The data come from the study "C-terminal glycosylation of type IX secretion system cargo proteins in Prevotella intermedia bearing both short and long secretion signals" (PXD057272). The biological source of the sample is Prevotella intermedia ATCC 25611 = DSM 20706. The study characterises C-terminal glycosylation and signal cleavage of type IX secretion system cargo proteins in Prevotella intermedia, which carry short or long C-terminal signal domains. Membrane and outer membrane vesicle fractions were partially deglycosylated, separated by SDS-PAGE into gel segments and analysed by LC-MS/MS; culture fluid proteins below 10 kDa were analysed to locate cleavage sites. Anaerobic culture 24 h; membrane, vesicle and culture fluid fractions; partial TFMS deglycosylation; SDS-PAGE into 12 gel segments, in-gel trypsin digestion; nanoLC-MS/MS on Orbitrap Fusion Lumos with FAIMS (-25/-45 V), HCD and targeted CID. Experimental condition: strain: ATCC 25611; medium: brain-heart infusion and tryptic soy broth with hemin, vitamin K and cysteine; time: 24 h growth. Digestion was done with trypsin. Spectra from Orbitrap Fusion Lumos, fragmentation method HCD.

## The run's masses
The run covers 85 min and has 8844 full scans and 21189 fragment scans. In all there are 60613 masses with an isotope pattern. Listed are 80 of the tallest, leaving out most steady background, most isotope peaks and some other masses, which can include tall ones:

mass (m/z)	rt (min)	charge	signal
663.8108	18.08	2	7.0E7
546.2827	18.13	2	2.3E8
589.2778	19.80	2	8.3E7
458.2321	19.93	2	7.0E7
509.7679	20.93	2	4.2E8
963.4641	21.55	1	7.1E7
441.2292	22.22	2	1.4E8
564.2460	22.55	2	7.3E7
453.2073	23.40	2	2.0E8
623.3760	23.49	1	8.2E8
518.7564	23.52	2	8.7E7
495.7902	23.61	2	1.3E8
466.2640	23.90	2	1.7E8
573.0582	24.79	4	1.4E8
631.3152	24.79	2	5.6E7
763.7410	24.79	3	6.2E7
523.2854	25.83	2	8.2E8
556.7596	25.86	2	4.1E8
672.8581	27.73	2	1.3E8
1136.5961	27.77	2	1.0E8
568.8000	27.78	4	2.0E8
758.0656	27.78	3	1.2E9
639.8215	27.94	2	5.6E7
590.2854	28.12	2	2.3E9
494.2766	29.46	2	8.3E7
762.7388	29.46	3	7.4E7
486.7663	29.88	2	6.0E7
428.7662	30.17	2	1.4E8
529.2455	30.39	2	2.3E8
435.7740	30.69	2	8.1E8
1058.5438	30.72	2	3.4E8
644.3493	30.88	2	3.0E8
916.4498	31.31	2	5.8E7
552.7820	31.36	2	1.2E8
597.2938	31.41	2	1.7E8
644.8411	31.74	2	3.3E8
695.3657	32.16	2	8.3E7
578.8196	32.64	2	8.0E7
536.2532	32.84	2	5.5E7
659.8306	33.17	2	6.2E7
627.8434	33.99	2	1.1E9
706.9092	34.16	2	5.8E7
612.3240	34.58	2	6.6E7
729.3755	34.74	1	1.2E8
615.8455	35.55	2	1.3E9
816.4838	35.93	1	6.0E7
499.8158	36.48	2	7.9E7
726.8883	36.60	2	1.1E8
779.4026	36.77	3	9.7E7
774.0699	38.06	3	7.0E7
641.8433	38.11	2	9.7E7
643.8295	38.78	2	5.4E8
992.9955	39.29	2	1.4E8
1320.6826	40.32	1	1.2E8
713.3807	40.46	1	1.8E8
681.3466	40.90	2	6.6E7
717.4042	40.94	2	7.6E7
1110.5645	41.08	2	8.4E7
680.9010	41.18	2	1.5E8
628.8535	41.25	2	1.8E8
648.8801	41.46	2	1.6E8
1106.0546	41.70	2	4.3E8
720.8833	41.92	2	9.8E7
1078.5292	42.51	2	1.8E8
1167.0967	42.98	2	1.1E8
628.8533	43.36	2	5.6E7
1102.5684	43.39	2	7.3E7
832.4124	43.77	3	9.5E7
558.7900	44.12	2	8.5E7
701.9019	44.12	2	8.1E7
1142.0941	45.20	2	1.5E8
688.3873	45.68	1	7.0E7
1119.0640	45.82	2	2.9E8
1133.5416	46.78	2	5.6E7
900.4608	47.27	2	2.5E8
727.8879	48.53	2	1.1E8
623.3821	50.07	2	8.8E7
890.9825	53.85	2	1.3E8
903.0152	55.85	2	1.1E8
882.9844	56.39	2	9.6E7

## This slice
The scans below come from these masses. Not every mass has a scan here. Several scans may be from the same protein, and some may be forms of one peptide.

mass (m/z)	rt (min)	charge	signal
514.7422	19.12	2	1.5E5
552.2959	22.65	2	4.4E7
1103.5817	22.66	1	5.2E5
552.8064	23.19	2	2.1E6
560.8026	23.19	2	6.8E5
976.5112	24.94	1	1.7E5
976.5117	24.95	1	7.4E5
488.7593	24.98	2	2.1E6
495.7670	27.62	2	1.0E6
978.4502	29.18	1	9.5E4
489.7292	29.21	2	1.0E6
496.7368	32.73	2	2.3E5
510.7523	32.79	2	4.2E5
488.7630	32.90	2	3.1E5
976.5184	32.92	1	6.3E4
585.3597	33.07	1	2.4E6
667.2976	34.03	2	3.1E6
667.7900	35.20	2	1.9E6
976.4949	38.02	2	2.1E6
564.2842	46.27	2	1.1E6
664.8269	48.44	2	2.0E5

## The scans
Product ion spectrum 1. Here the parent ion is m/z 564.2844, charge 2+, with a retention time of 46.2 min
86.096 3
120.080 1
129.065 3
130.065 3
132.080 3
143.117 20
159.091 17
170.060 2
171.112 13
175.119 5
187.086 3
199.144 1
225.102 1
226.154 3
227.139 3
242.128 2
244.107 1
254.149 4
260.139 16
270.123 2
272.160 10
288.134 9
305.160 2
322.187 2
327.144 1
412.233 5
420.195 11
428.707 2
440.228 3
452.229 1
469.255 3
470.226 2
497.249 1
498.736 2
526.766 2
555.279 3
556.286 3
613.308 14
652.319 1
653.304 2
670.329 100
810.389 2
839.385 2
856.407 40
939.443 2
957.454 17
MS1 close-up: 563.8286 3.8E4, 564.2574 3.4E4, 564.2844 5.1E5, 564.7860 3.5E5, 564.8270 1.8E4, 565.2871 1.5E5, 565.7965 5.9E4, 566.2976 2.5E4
ID: GLTWGGSFFR 99%
Source protein: Glutamate dehydrogenase (CTI16_06635, A0A0S3UJ31)
Peak annotations: [(175.12, "y1"), (322.19, "y2"), (469.26, "y3"), (556.29, "y4"), (613.31, "y5"), (670.33, "y6"), (856.41, "y7"), (428.71, "y7^2+"), (957.45, "y8"), (171.11, "b2"), (272.16, "b3"), (305.16, "y2-NH3"), (452.23, "y3-NH3"), (652.32, "y6-H2O"), (653.30, "y6-NH3"), (839.39, "y7-NH3"), (420.20, "y7-NH3^2+"), (939.44, "y8-H2O"), (470.23, "y8-H2O^2+"), (526.77, "y9-H2O^2+"), (254.15, "b3-H2O"), (440.23, "b4-H2O"), (497.25, "b5-H2O"), (143.12, "a2"), (555.28, "precursor-H2O^2+"), (244.11, "internal WG"), (260.14, "internal TW-CO"), (270.12, "internal TW-H2O"), (288.13, "internal TW"), (86.10, "Imm-L/I"), (120.08, "Imm-F"), (159.09, "Imm-W")]

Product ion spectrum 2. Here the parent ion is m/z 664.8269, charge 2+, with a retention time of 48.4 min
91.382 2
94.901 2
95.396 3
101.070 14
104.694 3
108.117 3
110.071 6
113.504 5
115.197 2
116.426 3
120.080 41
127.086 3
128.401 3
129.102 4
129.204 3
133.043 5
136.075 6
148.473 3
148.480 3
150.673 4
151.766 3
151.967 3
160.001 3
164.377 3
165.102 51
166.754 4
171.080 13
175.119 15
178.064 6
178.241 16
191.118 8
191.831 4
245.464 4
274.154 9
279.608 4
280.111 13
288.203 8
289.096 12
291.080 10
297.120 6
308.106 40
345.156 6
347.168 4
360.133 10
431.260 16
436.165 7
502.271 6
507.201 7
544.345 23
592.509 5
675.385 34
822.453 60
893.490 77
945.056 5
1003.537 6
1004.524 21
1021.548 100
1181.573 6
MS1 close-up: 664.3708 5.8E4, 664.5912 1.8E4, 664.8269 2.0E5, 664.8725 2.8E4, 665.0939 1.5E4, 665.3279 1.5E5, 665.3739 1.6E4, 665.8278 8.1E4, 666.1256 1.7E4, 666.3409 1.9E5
ID: FC(cam)QAFMLE(me)LR 90%
Source protein: Glutamate dehydrogenase (CTI16_06635, A0A0S3UJ31)
Peak annotations: [(175.12, "y1"), (288.20, "y2"), (431.26, "y3"), (544.35, "y4"), (675.39, "y5"), (822.45, "y6"), (893.49, "y7"), (1021.55, "y8"), (1181.57, "y9"), (308.11, "b2"), (436.17, "b3"), (507.20, "b4"), (1003.54, "y8-H2O"), (1004.52, "y8-NH3"), (502.27, "y8-H2O^2+"), (280.11, "a2"), (289.10, "internal C(cam)Q"), (347.17, "internal QAF"), (360.13, "internal C(cam)QA"), (101.07, "Imm-Q"), (120.08, "Imm-F"), (133.04, "Imm-C(cam)")]

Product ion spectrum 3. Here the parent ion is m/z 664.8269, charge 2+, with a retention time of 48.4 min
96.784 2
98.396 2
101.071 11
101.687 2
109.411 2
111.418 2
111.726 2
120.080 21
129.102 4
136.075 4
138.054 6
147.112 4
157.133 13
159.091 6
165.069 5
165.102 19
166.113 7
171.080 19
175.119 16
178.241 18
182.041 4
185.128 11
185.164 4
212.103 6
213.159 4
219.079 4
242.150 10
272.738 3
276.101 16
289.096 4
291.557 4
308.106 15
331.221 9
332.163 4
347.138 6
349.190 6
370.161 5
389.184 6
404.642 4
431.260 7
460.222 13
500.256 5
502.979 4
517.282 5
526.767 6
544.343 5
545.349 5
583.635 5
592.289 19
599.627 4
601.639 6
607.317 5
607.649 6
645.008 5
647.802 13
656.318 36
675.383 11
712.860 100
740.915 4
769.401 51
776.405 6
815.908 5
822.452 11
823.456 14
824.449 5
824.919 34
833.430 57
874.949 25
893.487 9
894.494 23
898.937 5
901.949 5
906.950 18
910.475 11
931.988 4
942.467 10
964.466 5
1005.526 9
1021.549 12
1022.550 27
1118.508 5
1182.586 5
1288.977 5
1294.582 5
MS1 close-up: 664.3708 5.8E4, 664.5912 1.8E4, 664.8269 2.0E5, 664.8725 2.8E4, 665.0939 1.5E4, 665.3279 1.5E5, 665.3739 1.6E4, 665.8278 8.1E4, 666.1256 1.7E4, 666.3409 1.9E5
The same precursor as scan 2 and at about the same time. Shared peaks include that scan's b2, y1, y3, y4, y5, y6, y7 and y8.
ID: FC(cam)QAFMLE(me)LR 75%
Source protein: Glutamate dehydrogenase (CTI16_06635, A0A0S3UJ31), if the peptide is right
Peak annotations: [(175.12, "y1"), (431.26, "y3"), (544.34, "y4"), (675.38, "y5"), (822.45, "y6"), (893.49, "y7"), (1021.55, "y8"), (308.11, "b2"), (656.32, "precursor-NH3^2+"), (101.07, "Imm-Q"), (120.08, "Imm-F")]

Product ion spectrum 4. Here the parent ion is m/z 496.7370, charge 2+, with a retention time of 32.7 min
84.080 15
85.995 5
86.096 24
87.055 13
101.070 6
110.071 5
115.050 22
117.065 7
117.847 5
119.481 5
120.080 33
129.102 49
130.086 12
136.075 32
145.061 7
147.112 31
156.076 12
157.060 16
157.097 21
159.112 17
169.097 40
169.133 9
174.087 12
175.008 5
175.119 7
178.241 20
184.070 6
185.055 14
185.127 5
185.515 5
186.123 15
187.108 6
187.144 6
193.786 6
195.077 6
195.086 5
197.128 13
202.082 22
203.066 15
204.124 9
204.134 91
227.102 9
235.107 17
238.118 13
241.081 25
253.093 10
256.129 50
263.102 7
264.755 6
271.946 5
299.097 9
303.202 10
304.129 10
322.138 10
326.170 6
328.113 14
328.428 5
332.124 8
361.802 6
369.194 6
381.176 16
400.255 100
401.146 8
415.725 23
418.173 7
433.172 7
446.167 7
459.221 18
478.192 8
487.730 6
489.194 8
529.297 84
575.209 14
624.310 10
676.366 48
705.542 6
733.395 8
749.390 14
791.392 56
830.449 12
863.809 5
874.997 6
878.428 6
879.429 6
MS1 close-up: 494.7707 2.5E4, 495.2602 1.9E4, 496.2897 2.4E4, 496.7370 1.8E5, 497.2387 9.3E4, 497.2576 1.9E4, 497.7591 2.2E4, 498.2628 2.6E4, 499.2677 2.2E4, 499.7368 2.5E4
ID: no peptide assigned

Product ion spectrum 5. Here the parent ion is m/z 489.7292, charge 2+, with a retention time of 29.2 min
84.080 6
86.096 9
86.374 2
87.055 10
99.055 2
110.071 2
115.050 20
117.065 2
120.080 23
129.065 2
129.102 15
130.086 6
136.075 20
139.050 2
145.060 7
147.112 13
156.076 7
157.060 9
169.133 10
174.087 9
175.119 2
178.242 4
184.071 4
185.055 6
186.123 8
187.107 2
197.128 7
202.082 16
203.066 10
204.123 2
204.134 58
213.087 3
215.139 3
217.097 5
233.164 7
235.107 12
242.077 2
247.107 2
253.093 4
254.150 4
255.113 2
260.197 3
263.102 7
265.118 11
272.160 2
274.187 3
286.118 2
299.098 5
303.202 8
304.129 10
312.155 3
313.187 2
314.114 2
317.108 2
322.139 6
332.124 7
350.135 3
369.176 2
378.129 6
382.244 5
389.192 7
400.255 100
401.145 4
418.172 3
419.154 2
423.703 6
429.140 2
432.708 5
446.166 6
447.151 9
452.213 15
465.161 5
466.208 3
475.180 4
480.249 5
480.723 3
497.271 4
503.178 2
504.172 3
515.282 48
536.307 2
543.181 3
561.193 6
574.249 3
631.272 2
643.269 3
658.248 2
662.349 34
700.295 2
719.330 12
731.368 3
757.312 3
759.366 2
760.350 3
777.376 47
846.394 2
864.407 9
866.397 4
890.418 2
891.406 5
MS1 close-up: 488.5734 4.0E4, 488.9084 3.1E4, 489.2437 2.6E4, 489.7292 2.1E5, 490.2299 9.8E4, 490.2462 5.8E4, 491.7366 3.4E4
ID: GGSDFDPVGK 99%
Source protein: Glutamate dehydrogenase (CTI16_06635, A0A0S3UJ31)
Peak annotations: [(147.11, "y1"), (204.13, "y2"), (303.20, "y3"), (400.26, "y4"), (515.28, "y5"), (662.35, "y6"), (777.38, "y7"), (389.19, "y7^2+"), (864.41, "y8"), (432.71, "y8^2+"), (115.05, "b2"), (202.08, "b3"), (317.11, "b4"), (129.10, "y1-H2O"), (130.09, "y1-NH3"), (186.12, "y2-H2O"), (187.11, "y2-NH3"), (382.24, "y4-H2O"), (497.27, "y5-H2O"), (759.37, "y7-H2O"), (760.35, "y7-NH3"), (846.39, "y8-H2O"), (423.70, "y8-H2O^2+"), (452.21, "y9-H2O^2+"), (184.07, "b3-H2O"), (299.10, "b4-H2O"), (446.17, "b5-H2O"), (561.19, "b6-H2O"), (658.25, "b7-H2O"), (757.31, "b8-H2O"), (87.06, "a2"), (174.09, "a3"), (480.72, "precursor-H2O^2+"), (117.07, "internal GS-CO"), (145.06, "internal GS"), (169.13, "internal PV-CO"), (185.06, "internal SD-H2O"), (197.13, "internal PV"), (203.07, "internal SD"), (213.09, "internal DP"), (235.11, "internal DF-CO"), (254.15, "internal PVG"), (263.10, "internal DF"), (312.16, "internal DPV"), (332.12, "internal SDF-H2O"), (350.14, "internal SDF"), (369.18, "internal DPVG"), (378.13, "internal DFD"), (465.16, "internal SDFD"), (475.18, "internal DFDP"), (84.08, "Imm-K-NH3"), (120.08, "Imm-F")]

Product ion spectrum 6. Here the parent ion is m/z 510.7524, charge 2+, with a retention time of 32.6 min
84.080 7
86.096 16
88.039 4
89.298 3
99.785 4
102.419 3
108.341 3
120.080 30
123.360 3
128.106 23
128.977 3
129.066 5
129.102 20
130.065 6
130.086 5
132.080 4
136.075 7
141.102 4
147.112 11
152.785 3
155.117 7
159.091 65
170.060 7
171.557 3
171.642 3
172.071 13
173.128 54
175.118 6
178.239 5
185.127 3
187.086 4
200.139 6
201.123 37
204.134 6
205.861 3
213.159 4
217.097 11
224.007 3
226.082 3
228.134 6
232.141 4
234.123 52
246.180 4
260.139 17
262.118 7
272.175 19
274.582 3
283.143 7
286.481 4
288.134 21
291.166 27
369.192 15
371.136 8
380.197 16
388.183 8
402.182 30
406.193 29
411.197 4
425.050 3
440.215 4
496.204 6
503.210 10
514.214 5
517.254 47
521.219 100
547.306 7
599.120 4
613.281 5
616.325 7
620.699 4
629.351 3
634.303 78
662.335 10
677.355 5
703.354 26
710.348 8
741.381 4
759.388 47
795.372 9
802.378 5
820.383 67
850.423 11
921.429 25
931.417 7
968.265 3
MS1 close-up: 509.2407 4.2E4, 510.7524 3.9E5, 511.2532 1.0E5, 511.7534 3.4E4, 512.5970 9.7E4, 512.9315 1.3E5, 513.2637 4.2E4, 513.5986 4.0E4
ID: VTWIDDSGK 99%
Source protein: Glutamate dehydrogenase (CTI16_06635, A0A0S3UJ31)
Peak annotations: [(147.11, "y1"), (204.13, "y2"), (291.17, "y3"), (406.19, "y4"), (521.22, "y5"), (634.30, "y6"), (820.38, "y7"), (921.43, "y8"), (201.12, "b2"), (129.10, "y1-H2O"), (130.09, "y1-NH3"), (388.18, "y4-H2O"), (503.21, "y5-H2O"), (802.38, "y7-H2O"), (402.18, "y7-NH3^2+"), (369.19, "b3-H2O"), (173.13, "a2"), (260.14, "internal TW-CO"), (288.13, "internal TW"), (84.08, "Imm-K-NH3"), (86.10, "Imm-L/I"), (88.04, "Imm-D"), (159.09, "Imm-W")]

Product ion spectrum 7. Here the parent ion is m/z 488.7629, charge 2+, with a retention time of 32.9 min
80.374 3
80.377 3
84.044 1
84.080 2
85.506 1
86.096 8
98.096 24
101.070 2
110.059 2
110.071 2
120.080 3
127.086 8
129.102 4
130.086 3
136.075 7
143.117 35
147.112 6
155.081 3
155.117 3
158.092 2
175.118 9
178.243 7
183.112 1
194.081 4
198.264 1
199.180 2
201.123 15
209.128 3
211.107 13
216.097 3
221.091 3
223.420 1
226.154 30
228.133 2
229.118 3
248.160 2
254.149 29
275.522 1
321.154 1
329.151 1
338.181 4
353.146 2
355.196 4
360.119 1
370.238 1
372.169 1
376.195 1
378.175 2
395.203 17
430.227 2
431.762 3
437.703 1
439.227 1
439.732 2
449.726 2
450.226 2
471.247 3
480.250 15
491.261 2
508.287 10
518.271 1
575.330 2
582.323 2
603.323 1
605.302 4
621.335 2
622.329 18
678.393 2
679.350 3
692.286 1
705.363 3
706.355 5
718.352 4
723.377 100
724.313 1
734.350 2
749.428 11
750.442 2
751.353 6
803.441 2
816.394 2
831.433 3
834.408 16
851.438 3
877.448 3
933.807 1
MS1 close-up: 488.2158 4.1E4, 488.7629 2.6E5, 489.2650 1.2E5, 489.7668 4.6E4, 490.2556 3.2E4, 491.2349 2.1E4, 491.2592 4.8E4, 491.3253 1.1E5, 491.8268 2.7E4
ID: (+26)-VQTNLGYR 85%
Source protein: Glutamate dehydrogenase (CTI16_06635, A0A0S3UJ31)
Peak annotations: [(175.12, "y1"), (338.18, "y2"), (395.20, "y3"), (508.29, "y4"), (622.33, "y5"), (723.38, "y6"), (851.44, "y7"), (254.15, "b2"), (355.20, "b3"), (582.32, "b5"), (158.09, "y1-NH3"), (321.15, "y2-NH3"), (378.18, "y3-NH3"), (491.26, "y4-NH3"), (605.30, "y5-NH3"), (705.36, "y6-H2O"), (706.36, "y6-NH3"), (834.41, "y7-NH3"), (621.34, "b6-H2O"), (98.10, "a1"), (226.15, "a2"), (480.25, "precursor-NH3^2+"), (216.10, "internal TN"), (221.09, "internal GY"), (228.13, "internal NL"), (84.04, "Imm-Q-NH3"), (86.10, "Imm-L/I"), (101.07, "Imm-Q"), (136.08, "Imm-Y")]

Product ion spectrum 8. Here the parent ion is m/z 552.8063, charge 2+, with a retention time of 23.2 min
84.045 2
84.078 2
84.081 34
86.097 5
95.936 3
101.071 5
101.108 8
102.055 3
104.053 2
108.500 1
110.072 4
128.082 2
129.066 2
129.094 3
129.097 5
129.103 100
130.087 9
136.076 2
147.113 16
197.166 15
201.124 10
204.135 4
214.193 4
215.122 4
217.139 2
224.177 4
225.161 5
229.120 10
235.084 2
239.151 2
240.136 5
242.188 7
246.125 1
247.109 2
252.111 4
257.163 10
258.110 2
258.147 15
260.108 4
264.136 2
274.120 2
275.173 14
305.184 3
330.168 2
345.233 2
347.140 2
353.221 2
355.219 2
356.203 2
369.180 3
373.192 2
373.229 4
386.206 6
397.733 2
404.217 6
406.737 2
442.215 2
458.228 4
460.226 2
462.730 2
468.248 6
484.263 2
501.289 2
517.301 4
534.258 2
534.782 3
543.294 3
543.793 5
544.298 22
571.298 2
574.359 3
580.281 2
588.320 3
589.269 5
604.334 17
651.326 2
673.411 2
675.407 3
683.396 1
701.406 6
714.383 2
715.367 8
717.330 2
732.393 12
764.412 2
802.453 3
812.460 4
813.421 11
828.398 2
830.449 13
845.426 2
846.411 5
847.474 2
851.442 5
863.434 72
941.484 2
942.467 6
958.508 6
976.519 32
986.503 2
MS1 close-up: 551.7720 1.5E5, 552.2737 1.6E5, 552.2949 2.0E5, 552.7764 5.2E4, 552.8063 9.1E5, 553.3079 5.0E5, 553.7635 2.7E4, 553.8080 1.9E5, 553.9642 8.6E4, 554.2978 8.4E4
ID: KIMQSLEQK 99%
Source protein: Glutamate dehydrogenase (CTI16_06635, A0A0S3UJ31)
Peak annotations: [(147.11, "y1"), (275.17, "y2"), (404.22, "y3"), (517.30, "y4"), (604.33, "y5"), (732.39, "y6"), (863.43, "y7"), (976.52, "y8"), (242.19, "b2"), (373.23, "b3"), (501.29, "b4"), (588.32, "b5"), (701.41, "b6"), (830.45, "b7"), (958.51, "b8"), (129.10, "y1-H2O"), (130.09, "y1-NH3"), (257.16, "y2-H2O"), (258.15, "y2-NH3"), (386.21, "y3-H2O"), (714.38, "y6-H2O"), (715.37, "y6-NH3"), (845.43, "y7-H2O"), (846.41, "y7-NH3"), (224.18, "b2-H2O"), (225.16, "b2-NH3"), (355.22, "b3-H2O"), (356.20, "b3-NH3"), (484.26, "b4-NH3"), (571.30, "b5-NH3"), (683.40, "b6-H2O"), (813.42, "b7-NH3"), (941.48, "b8-NH3"), (101.11, "a1"), (214.19, "a2"), (345.23, "a3"), (673.41, "a6"), (802.45, "a7"), (544.30, "precursor-NH3^2+"), (201.12, "internal SL"), (258.11, "internal EQ"), (260.11, "internal MQ"), (330.17, "internal SLE"), (347.14, "internal MQS"), (373.19, "internal IMQ"), (458.23, "internal QSLE"), (460.23, "internal IMQS"), (84.05, "Imm-E-H2O"), (84.08, "Imm-K-NH3"), (86.10, "Imm-L/I"), (101.07, "Imm-Q"), (102.06, "Imm-E"), (104.05, "Imm-M")]

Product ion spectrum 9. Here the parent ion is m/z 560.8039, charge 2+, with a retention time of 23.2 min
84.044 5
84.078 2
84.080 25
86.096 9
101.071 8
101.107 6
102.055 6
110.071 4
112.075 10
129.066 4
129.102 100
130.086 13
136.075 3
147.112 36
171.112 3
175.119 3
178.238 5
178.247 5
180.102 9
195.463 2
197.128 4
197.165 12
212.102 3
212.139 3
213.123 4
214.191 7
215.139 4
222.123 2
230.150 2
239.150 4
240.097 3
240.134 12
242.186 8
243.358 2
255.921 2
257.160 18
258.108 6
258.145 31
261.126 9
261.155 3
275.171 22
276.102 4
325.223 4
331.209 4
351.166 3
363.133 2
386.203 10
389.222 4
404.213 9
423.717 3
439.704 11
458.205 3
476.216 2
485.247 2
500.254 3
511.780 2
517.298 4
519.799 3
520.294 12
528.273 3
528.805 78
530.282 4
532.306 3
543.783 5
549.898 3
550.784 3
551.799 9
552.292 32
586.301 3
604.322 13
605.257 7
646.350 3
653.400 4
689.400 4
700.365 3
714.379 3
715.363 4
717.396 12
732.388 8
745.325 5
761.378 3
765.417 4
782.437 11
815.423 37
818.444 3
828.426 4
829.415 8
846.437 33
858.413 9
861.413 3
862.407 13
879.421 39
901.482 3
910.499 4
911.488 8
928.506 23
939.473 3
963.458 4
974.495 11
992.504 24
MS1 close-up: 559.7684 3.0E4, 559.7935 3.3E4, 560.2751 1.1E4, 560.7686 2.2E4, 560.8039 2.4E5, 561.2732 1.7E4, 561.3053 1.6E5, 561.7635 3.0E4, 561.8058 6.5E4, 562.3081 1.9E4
Compared with scan 8, the neutral mass is about 16.00 Da heavier. The peaks in common include that scan's b2, y1, y2, y3, y4 and y6. Moved by the same mass: scan 8's b3 to 389.22, b6 to 717.40, b7 to 846.44, b8 to 974.50, y7 to 879.42.
ID: KIM(ox)QSLEQK 99%
Source protein: Glutamate dehydrogenase (CTI16_06635, A0A0S3UJ31)
Peak annotations: [(147.11, "y1"), (275.17, "y2"), (404.21, "y3"), (517.30, "y4"), (732.39, "y6"), (879.42, "y7"), (992.50, "y8"), (242.19, "b2"), (389.22, "b3"), (717.40, "b6"), (846.44, "b7"), (974.50, "b8"), (129.10, "y1-H2O"), (130.09, "y1-NH3"), (257.16, "y2-H2O"), (258.15, "y2-NH3"), (386.20, "y3-H2O"), (714.38, "y6-H2O"), (715.36, "y6-NH3"), (815.42, "y7-CH4SO"), (861.41, "y7-H2O"), (928.51, "y8-CH4SO"), (325.22, "b3-CH4SO"), (500.25, "b4-NH3"), (586.30, "b5-H2O"), (653.40, "b6-CH4SO"), (700.37, "b6-NH3"), (782.44, "b7-CH4SO"), (828.43, "b7-H2O"), (829.42, "b7-NH3"), (910.50, "b8-CH4SO"), (101.11, "a1"), (214.19, "a2"), (689.40, "a6"), (818.44, "a7"), (528.81, "precursor-CH4SO^2+"), (551.80, "precursor-H2O^2+"), (552.29, "precursor-NH3^2+"), (240.10, "internal EQ-H2O"), (258.11, "internal EQ"), (261.13, "internal IM(ox)"), (276.10, "internal M(ox)Q"), (363.13, "internal M(ox)QS"), (476.22, "internal IM(ox)QS"), (84.04, "Imm-E-H2O"), (84.08, "Imm-K-NH3"), (86.10, "Imm-L/I"), (101.07, "Imm-Q"), (102.06, "Imm-E")]

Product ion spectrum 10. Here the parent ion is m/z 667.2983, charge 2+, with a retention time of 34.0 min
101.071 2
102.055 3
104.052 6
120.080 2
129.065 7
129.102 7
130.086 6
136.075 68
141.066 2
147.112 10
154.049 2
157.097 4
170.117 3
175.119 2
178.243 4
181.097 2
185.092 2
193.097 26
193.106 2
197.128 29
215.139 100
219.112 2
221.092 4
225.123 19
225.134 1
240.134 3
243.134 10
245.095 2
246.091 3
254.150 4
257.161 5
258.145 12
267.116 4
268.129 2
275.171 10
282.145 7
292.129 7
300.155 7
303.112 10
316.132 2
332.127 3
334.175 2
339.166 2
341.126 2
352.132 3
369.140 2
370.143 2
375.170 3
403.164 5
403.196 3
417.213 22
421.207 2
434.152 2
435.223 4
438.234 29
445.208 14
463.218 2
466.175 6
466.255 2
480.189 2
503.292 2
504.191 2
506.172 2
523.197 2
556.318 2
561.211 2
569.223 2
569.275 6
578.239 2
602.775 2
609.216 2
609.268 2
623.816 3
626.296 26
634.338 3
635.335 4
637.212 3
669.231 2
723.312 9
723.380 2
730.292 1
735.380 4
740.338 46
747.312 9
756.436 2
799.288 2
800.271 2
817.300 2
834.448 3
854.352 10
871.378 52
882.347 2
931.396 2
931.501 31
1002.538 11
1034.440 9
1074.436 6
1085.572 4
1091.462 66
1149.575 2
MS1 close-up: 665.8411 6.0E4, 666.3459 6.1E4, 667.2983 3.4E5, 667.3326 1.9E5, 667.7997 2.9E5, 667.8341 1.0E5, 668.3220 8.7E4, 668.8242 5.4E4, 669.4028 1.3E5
ID: EIGYMNGMYQK 99%
Source protein: Glutamate dehydrogenase (CTI16_06635, A0A0S3UJ31)
Peak annotations: [(147.11, "y1"), (275.17, "y2"), (438.23, "y3"), (569.28, "y4"), (626.30, "y5"), (740.34, "y6"), (871.38, "y7"), (1034.44, "y8"), (1091.46, "y9"), (602.78, "y10^2+"), (243.13, "b2"), (300.16, "b3"), (463.22, "b4"), (129.10, "y1-H2O"), (130.09, "y1-NH3"), (257.16, "y2-H2O"), (258.15, "y2-NH3"), (421.21, "y3-NH3"), (609.27, "y5-NH3"), (723.31, "y6-NH3"), (854.35, "y7-NH3"), (1074.44, "y9-NH3"), (225.12, "b2-H2O"), (282.15, "b3-H2O"), (445.21, "b4-H2O"), (747.31, "b7-H2O"), (102.06, "a1"), (215.14, "a2"), (435.22, "a4"), (193.10, "internal GY-CO"), (221.09, "internal GY"), (246.09, "internal MN"), (292.13, "internal YQ"), (303.11, "internal MNG"), (334.18, "internal IGY"), (352.13, "internal GYM"), (434.15, "internal MNGM"), (466.18, "internal GYMN"), (480.19, "internal GMYQ"), (101.07, "Imm-Q"), (104.05, "Imm-M"), (136.08, "Imm-Y")]

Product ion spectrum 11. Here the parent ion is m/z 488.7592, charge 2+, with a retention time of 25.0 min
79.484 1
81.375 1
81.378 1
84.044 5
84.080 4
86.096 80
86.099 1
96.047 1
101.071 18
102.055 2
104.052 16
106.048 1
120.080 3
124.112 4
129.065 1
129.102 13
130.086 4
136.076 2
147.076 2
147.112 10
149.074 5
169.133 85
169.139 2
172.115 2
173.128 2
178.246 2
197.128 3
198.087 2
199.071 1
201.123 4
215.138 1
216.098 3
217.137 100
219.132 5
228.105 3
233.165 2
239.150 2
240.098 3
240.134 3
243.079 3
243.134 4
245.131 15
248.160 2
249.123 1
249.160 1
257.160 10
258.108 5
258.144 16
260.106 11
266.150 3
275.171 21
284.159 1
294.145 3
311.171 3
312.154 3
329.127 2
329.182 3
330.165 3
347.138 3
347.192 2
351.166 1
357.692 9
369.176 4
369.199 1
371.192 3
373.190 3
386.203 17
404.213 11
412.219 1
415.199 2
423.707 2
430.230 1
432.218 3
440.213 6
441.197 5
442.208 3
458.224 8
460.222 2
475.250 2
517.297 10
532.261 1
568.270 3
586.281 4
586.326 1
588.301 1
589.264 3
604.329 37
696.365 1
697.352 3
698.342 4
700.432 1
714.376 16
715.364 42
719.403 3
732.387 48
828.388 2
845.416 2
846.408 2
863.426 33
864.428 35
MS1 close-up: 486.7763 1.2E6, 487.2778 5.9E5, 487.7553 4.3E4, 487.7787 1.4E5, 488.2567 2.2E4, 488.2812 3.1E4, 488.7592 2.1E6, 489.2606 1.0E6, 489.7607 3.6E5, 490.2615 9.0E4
Compared with scan 8, the neutral mass is about 128.09 Da lighter. Shared peaks include scan 8's y1, y2, y3, y4, y5, y6 and y7. Shifted by that mass: scan 8's b3 to 245.13 (b2 here), b4 to 373.19 (b3 here), b5 to 460.22 (b4 here).
ID: IMQSLEQK 99%
Source protein: Glutamate dehydrogenase (CTI16_06635, A0A0S3UJ31)
Peak annotations: [(147.11, "y1"), (275.17, "y2"), (404.21, "y3"), (517.30, "y4"), (604.33, "y5"), (732.39, "y6"), (863.43, "y7"), (432.22, "y7^2+"), (245.13, "b2"), (373.19, "b3"), (460.22, "b4"), (129.10, "y1-H2O"), (130.09, "y1-NH3"), (257.16, "y2-H2O"), (258.14, "y2-NH3"), (386.20, "y3-H2O"), (714.38, "y6-H2O"), (715.36, "y6-NH3"), (357.69, "y6-H2O^2+"), (845.42, "y7-H2O"), (846.41, "y7-NH3"), (423.71, "y7-NH3^2+"), (442.21, "b4-H2O"), (217.14, "a2"), (173.13, "internal SL-CO"), (198.09, "internal QS-H2O"), (201.12, "internal SL"), (215.14, "internal LE-CO"), (216.10, "internal QS"), (240.10, "internal EQ-H2O"), (243.13, "internal LE"), (258.11, "internal EQ"), (260.11, "internal MQ"), (311.17, "internal QSL-H2O"), (312.15, "internal SLE-H2O"), (329.13, "internal MQS-H2O"), (329.18, "internal QSL"), (330.17, "internal SLE"), (347.14, "internal MQS"), (371.19, "internal LEQ"), (458.22, "internal QSLE"), (84.04, "Imm-E-H2O"), (84.08, "Imm-K-NH3"), (86.10, "Imm-L/I"), (101.07, "Imm-Q"), (102.06, "Imm-E"), (104.05, "Imm-M"), (864.43, "y7 iso1")]

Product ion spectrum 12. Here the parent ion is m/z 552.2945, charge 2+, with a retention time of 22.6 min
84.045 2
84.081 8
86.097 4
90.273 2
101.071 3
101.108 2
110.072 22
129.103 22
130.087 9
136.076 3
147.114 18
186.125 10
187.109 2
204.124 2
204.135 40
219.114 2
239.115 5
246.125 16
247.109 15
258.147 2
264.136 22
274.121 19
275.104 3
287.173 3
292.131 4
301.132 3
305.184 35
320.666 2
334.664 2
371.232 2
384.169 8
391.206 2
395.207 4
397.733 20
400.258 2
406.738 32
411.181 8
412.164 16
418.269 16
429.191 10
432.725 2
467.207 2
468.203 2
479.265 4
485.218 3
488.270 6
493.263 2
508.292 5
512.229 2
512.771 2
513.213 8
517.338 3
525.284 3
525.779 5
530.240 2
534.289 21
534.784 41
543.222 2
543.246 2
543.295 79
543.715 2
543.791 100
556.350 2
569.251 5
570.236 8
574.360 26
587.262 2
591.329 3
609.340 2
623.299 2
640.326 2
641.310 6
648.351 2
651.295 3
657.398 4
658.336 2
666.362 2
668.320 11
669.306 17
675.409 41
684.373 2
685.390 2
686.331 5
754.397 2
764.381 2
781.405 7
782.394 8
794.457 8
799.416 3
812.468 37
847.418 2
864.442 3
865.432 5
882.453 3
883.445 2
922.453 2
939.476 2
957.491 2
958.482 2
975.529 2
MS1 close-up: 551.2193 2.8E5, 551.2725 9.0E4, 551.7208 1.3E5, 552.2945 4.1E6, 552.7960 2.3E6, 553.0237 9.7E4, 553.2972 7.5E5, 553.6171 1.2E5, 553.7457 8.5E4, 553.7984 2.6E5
ID: QYHTGVLTGK 99%
Source protein: Glutamate dehydrogenase (CTI16_06635, A0A0S3UJ31)
Peak annotations: [(147.11, "y1"), (204.14, "y2"), (305.18, "y3"), (418.27, "y4"), (517.34, "y5"), (574.36, "y6"), (675.41, "y7"), (812.47, "y8"), (406.74, "y8^2+"), (975.53, "y9"), (488.27, "y9^2+"), (292.13, "b2"), (429.19, "b3"), (530.24, "b4"), (587.26, "b5"), (686.33, "b6"), (799.42, "b7"), (957.49, "b9"), (129.10, "y1-H2O"), (130.09, "y1-NH3"), (186.13, "y2-H2O"), (187.11, "y2-NH3"), (287.17, "y3-H2O"), (400.26, "y4-H2O"), (556.35, "y6-H2O"), (657.40, "y7-H2O"), (794.46, "y8-H2O"), (397.73, "y8-H2O^2+"), (479.27, "y9-H2O^2+"), (274.12, "b2-H2O"), (275.10, "b2-NH3"), (411.18, "b3-H2O"), (412.16, "b3-NH3"), (512.23, "b4-H2O"), (513.21, "b4-NH3"), (569.25, "b5-H2O"), (570.24, "b5-NH3"), (668.32, "b6-H2O"), (669.31, "b6-NH3"), (334.66, "b6-H2O^2+"), (781.41, "b7-H2O"), (782.39, "b7-NH3"), (391.21, "b7-H2O^2+"), (882.45, "b8-H2O"), (883.45, "b8-NH3"), (939.48, "b9-H2O"), (101.07, "a1"), (264.14, "a2"), (658.34, "a6"), (543.30, "precursor-H2O^2+"), (543.79, "precursor-NH3^2+"), (239.12, "internal HT"), (258.15, "internal TGV"), (301.13, "internal YH"), (371.23, "internal TGVL"), (395.21, "internal HTGV"), (84.05, "Imm-Q-NH3"), (84.08, "Imm-K-NH3"), (86.10, "Imm-L/I"), (101.11, "Imm-K"), (110.07, "Imm-H"), (136.08, "Imm-Y")]

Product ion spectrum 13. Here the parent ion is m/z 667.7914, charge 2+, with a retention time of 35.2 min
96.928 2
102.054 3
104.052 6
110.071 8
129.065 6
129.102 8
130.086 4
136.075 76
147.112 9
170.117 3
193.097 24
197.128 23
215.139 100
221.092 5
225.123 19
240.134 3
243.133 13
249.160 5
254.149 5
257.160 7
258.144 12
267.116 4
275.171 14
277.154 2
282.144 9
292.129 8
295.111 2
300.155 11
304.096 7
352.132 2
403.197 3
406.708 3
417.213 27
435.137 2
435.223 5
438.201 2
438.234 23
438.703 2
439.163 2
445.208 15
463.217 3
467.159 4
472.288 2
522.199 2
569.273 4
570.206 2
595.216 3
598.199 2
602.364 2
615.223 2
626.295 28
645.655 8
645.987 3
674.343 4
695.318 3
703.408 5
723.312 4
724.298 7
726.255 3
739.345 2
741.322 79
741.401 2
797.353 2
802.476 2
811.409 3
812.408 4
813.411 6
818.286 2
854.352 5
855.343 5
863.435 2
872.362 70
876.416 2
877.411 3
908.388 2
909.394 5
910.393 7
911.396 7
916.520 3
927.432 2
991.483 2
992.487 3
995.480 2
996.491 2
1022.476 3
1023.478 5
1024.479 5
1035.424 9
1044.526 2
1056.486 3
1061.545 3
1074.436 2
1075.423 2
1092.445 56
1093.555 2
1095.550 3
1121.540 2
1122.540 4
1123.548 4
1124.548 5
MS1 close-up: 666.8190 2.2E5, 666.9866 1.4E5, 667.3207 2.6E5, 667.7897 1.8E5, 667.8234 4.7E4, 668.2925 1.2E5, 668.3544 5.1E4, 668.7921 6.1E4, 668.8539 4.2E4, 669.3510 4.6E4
Compared with scan 10, this peptide measures about 0.99 Da heavier. Recurring here: scan 10's b2, b3, b4, y1, y2, y3, y4 and y5. Shifted by that mass: scan 10's y6 to 741.32, y7 to 872.36, y8 to 1035.42, y9 to 1092.45.
ID: EIGYMN(deam)GMYQK 99%
Source protein: Glutamate dehydrogenase (CTI16_06635, A0A0S3UJ31)
Peak annotations: [(147.11, "y1"), (275.17, "y2"), (438.23, "y3"), (569.27, "y4"), (626.30, "y5"), (741.32, "y6"), (872.36, "y7"), (1035.42, "y8"), (1092.45, "y9"), (243.13, "b2"), (300.16, "b3"), (463.22, "b4"), (129.10, "y1-H2O"), (130.09, "y1-NH3"), (257.16, "y2-H2O"), (258.14, "y2-NH3"), (724.30, "y6-NH3"), (855.34, "y7-NH3"), (1075.42, "y9-NH3"), (225.12, "b2-H2O"), (282.14, "b3-H2O"), (445.21, "b4-H2O"), (102.05, "a1"), (215.14, "a2"), (435.22, "a4"), (193.10, "internal GY-CO"), (221.09, "internal GY"), (267.12, "internal YM-CO"), (292.13, "internal YQ"), (295.11, "internal YM"), (304.10, "internal MN(deam)G"), (352.13, "internal GYM"), (435.14, "internal MN(deam)GM"), (467.16, "internal GYMN(deam)"), (104.05, "Imm-M"), (136.08, "Imm-Y")]

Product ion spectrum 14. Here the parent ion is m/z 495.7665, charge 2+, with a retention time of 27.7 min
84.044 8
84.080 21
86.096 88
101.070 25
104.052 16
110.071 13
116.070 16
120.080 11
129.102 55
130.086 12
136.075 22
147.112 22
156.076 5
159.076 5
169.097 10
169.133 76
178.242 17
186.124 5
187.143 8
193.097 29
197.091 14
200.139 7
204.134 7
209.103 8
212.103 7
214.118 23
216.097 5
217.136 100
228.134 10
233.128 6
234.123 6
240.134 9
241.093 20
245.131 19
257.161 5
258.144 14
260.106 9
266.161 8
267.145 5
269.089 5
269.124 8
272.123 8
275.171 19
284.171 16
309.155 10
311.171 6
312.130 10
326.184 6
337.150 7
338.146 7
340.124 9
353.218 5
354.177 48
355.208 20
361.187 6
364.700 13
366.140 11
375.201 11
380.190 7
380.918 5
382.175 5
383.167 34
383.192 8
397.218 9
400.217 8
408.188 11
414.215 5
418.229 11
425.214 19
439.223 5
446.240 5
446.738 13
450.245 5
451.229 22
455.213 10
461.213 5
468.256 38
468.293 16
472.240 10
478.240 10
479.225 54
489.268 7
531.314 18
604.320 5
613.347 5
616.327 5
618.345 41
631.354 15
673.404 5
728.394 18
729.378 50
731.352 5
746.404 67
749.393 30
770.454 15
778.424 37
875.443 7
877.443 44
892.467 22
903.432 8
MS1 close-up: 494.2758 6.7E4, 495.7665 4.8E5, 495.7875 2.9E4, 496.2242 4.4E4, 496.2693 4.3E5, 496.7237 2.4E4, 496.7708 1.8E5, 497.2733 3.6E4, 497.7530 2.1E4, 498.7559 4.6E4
Compared with scan 11, the neutral mass is about 14.01 Da heavier. The peaks in common include that scan's b2, y1 and y2. Moved by the same mass: scan 11's y3 to 418.23, y4 to 531.31, y5 to 618.35, y6 to 746.40, y7 to 877.44.
ID: IMQSLE(me)QK 90%
Source protein: Glutamate dehydrogenase (CTI16_06635, A0A0S3UJ31)
Peak annotations: [(147.11, "y1"), (275.17, "y2"), (418.23, "y3"), (531.31, "y4"), (266.16, "y4^2+"), (618.35, "y5"), (746.40, "y6"), (877.44, "y7"), (439.22, "y7^2+"), (245.13, "b2"), (129.10, "y1-H2O"), (130.09, "y1-NH3"), (257.16, "y2-H2O"), (258.14, "y2-NH3"), (400.22, "y3-H2O"), (728.39, "y6-H2O"), (729.38, "y6-NH3"), (364.70, "y6-H2O^2+"), (217.14, "a2"), (472.24, "internal QSLE(me)"), (84.04, "Imm-Q-NH3"), (84.08, "Imm-K-NH3"), (86.10, "Imm-L/I"), (101.07, "Imm-Q"), (104.05, "Imm-M")]

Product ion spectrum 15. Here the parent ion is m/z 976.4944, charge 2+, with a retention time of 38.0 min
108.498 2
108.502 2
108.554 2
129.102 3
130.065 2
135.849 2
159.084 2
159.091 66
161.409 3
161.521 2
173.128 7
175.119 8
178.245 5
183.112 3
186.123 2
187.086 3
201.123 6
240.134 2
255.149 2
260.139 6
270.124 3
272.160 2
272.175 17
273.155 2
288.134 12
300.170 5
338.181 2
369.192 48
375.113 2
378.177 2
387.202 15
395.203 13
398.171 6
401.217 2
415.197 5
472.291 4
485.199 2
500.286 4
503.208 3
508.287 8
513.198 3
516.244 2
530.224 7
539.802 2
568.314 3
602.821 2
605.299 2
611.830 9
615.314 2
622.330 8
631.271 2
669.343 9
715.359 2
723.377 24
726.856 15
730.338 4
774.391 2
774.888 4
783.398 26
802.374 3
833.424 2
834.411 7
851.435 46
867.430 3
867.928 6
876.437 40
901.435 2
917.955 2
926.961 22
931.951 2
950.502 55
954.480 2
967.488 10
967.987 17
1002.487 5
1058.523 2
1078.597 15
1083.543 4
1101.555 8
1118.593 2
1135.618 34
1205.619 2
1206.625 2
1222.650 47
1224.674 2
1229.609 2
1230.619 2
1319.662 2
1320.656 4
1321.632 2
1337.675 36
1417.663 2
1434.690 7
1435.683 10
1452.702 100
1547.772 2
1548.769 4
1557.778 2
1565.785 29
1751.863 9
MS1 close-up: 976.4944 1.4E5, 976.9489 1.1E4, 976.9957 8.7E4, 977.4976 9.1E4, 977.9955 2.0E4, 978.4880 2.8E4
Against scan 6, the neutral mass is about 931.48 Da heavier. Shared peaks include that scan's b2. Moved by the same mass: scan 6's y1 to 1078.60 (y9 here), y2 to 1135.62 (y10 here), y3 to 1222.65 (y11 here), y4 to 1337.68 (y12 here), y5 to 1452.70 (y13 here).
ID: VTWIDDSGKVQTNLGYR 99%
Source protein: Glutamate dehydrogenase (CTI16_06635, A0A0S3UJ31)
Peak annotations: [(175.12, "y1"), (338.18, "y2"), (395.20, "y3"), (508.29, "y4"), (622.33, "y5"), (723.38, "y6"), (851.44, "y7"), (950.50, "y8"), (1078.60, "y9"), (539.80, "y9^2+"), (1135.62, "y10"), (568.31, "y10^2+"), (1222.65, "y11"), (611.83, "y11^2+"), (1337.68, "y12"), (669.34, "y12^2+"), (1452.70, "y13"), (726.86, "y13^2+"), (1565.79, "y14"), (783.40, "y14^2+"), (1751.86, "y15"), (876.44, "y15^2+"), (926.96, "y16^2+"), (201.12, "b2"), (387.20, "b3"), (500.29, "b4"), (615.31, "b5"), (730.34, "b6"), (1002.49, "b9"), (1101.56, "b10"), (1229.61, "b11"), (1557.78, "b14"), (378.18, "y3-NH3"), (605.30, "y5-NH3"), (833.42, "y7-H2O"), (834.41, "y7-NH3"), (1118.59, "y10-NH3"), (1205.62, "y11-NH3"), (602.82, "y11-H2O^2+"), (1319.66, "y12-H2O"), (1320.66, "y12-NH3"), (1434.69, "y13-H2O"), (1435.68, "y13-NH3"), (1547.77, "y14-H2O"), (1548.77, "y14-NH3"), (774.39, "y14-H2O^2+"), (774.89, "y14-NH3^2+"), (867.43, "y15-H2O^2+"), (867.93, "y15-NH3^2+"), (917.96, "y16-H2O^2+"), (183.11, "b2-H2O"), (369.19, "b3-H2O"), (1083.54, "b10-H2O"), (173.13, "a2"), (472.29, "a4"), (967.49, "precursor-H2O^2+"), (967.99, "precursor-NH3^2+"), (186.12, "internal GK"), (260.14, "internal TW-CO"), (270.12, "internal TW-H2O"), (272.18, "internal WI-CO"), (273.16, "internal SGK"), (288.13, "internal TW"), (300.17, "internal WI"), (375.11, "internal DDSG"), (401.22, "internal TWI"), (415.20, "internal WID"), (516.24, "internal TWID"), (530.22, "internal WIDD"), (159.09, "Imm-W"), (1206.63, "y11-NH3 iso1"), (1230.62, "b11 iso1")]

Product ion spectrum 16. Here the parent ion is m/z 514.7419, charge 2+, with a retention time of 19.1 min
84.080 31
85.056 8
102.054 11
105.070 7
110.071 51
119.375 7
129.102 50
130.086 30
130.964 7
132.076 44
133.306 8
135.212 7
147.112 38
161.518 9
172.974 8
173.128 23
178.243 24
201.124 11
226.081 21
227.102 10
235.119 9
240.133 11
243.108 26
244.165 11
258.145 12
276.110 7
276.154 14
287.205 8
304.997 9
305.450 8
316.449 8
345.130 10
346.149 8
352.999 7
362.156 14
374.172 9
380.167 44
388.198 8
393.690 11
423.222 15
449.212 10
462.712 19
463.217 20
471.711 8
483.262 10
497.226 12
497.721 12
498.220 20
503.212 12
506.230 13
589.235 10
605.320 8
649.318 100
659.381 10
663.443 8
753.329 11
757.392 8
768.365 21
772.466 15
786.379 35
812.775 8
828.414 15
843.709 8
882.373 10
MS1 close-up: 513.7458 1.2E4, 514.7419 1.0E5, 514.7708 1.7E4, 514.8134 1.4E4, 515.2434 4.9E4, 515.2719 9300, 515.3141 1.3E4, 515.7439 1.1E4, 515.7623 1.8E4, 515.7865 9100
ID: NQHPEFEK 98%
Source protein: Glutamate dehydrogenase (CTI16_06635, A0A0S3UJ31)
Peak annotations: [(147.11, "y1"), (276.15, "y2"), (423.22, "y3"), (649.32, "y5"), (786.38, "y6"), (393.69, "y6^2+"), (243.11, "b2"), (380.17, "b3"), (753.33, "b6"), (882.37, "b7"), (129.10, "y1-H2O"), (130.09, "y1-NH3"), (258.15, "y2-H2O"), (768.37, "y6-H2O"), (449.21, "y7-NH3^2+"), (226.08, "b2-NH3"), (362.16, "b3-H2O"), (589.24, "b5-NH3"), (506.23, "precursor-NH3^2+"), (227.10, "internal PE"), (235.12, "internal HP"), (374.17, "internal PEF"), (503.21, "internal PEFE"), (84.08, "Imm-K-NH3"), (102.05, "Imm-E"), (110.07, "Imm-H")]

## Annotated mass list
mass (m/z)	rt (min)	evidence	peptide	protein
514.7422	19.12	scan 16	NQHPEFEK	Glutamate dehydrogenase (A0A0S3UJ31)
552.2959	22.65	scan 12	QYHTGVLTGK	Glutamate dehydrogenase (A0A0S3UJ31)
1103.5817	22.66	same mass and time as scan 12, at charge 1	QYHTGVLTGK	Glutamate dehydrogenase (A0A0S3UJ31)
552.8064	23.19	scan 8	KIMQSLEQK	Glutamate dehydrogenase (A0A0S3UJ31)
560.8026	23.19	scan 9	KIM(ox)QSLEQK	Glutamate dehydrogenase (A0A0S3UJ31)
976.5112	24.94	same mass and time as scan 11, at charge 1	IMQSLEQK	Glutamate dehydrogenase (A0A0S3UJ31)
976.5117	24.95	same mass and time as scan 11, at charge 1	IMQSLEQK	Glutamate dehydrogenase (A0A0S3UJ31)
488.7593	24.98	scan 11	IMQSLEQK	Glutamate dehydrogenase (A0A0S3UJ31)
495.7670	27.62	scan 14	IMQSLE(me)QK	Glutamate dehydrogenase (A0A0S3UJ31)
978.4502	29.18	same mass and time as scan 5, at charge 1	GGSDFDPVGK	Glutamate dehydrogenase (A0A0S3UJ31)
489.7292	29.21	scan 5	GGSDFDPVGK	Glutamate dehydrogenase (A0A0S3UJ31)
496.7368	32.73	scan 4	unknown	-
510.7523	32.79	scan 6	VTWIDDSGK	Glutamate dehydrogenase (A0A0S3UJ31)
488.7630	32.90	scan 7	(+26)-VQTNLGYR	Glutamate dehydrogenase (A0A0S3UJ31)
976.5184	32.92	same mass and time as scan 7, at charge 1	(+26)-VQTNLGYR	Glutamate dehydrogenase (A0A0S3UJ31)
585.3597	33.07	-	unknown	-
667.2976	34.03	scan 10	EIGYMNGMYQK	Glutamate dehydrogenase (A0A0S3UJ31)
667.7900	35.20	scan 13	EIGYMN(deam)GMYQK	Glutamate dehydrogenase (A0A0S3UJ31)
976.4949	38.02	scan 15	VTWIDDSGKVQTNLGYR	Glutamate dehydrogenase (A0A0S3UJ31)
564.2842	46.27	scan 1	GLTWGGSFFR	Glutamate dehydrogenase (A0A0S3UJ31)
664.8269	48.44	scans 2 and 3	FC(cam)QAFMLE(me)LR	Glutamate dehydrogenase (A0A0S3UJ31)

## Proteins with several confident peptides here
- Scans 1, 2, 5, 6, 7, 8, 9, 10, 11, 12, 13, 14, 15 and 16: 11 peptides of Glutamate dehydrogenase (CTI16_06635, A0A0S3UJ31). These scans cover residues 5-13, 36-43, 61-77, 125-134, 142-151, 171-181 and 185-204 of its 447 residues. Scan 3 may belong here too.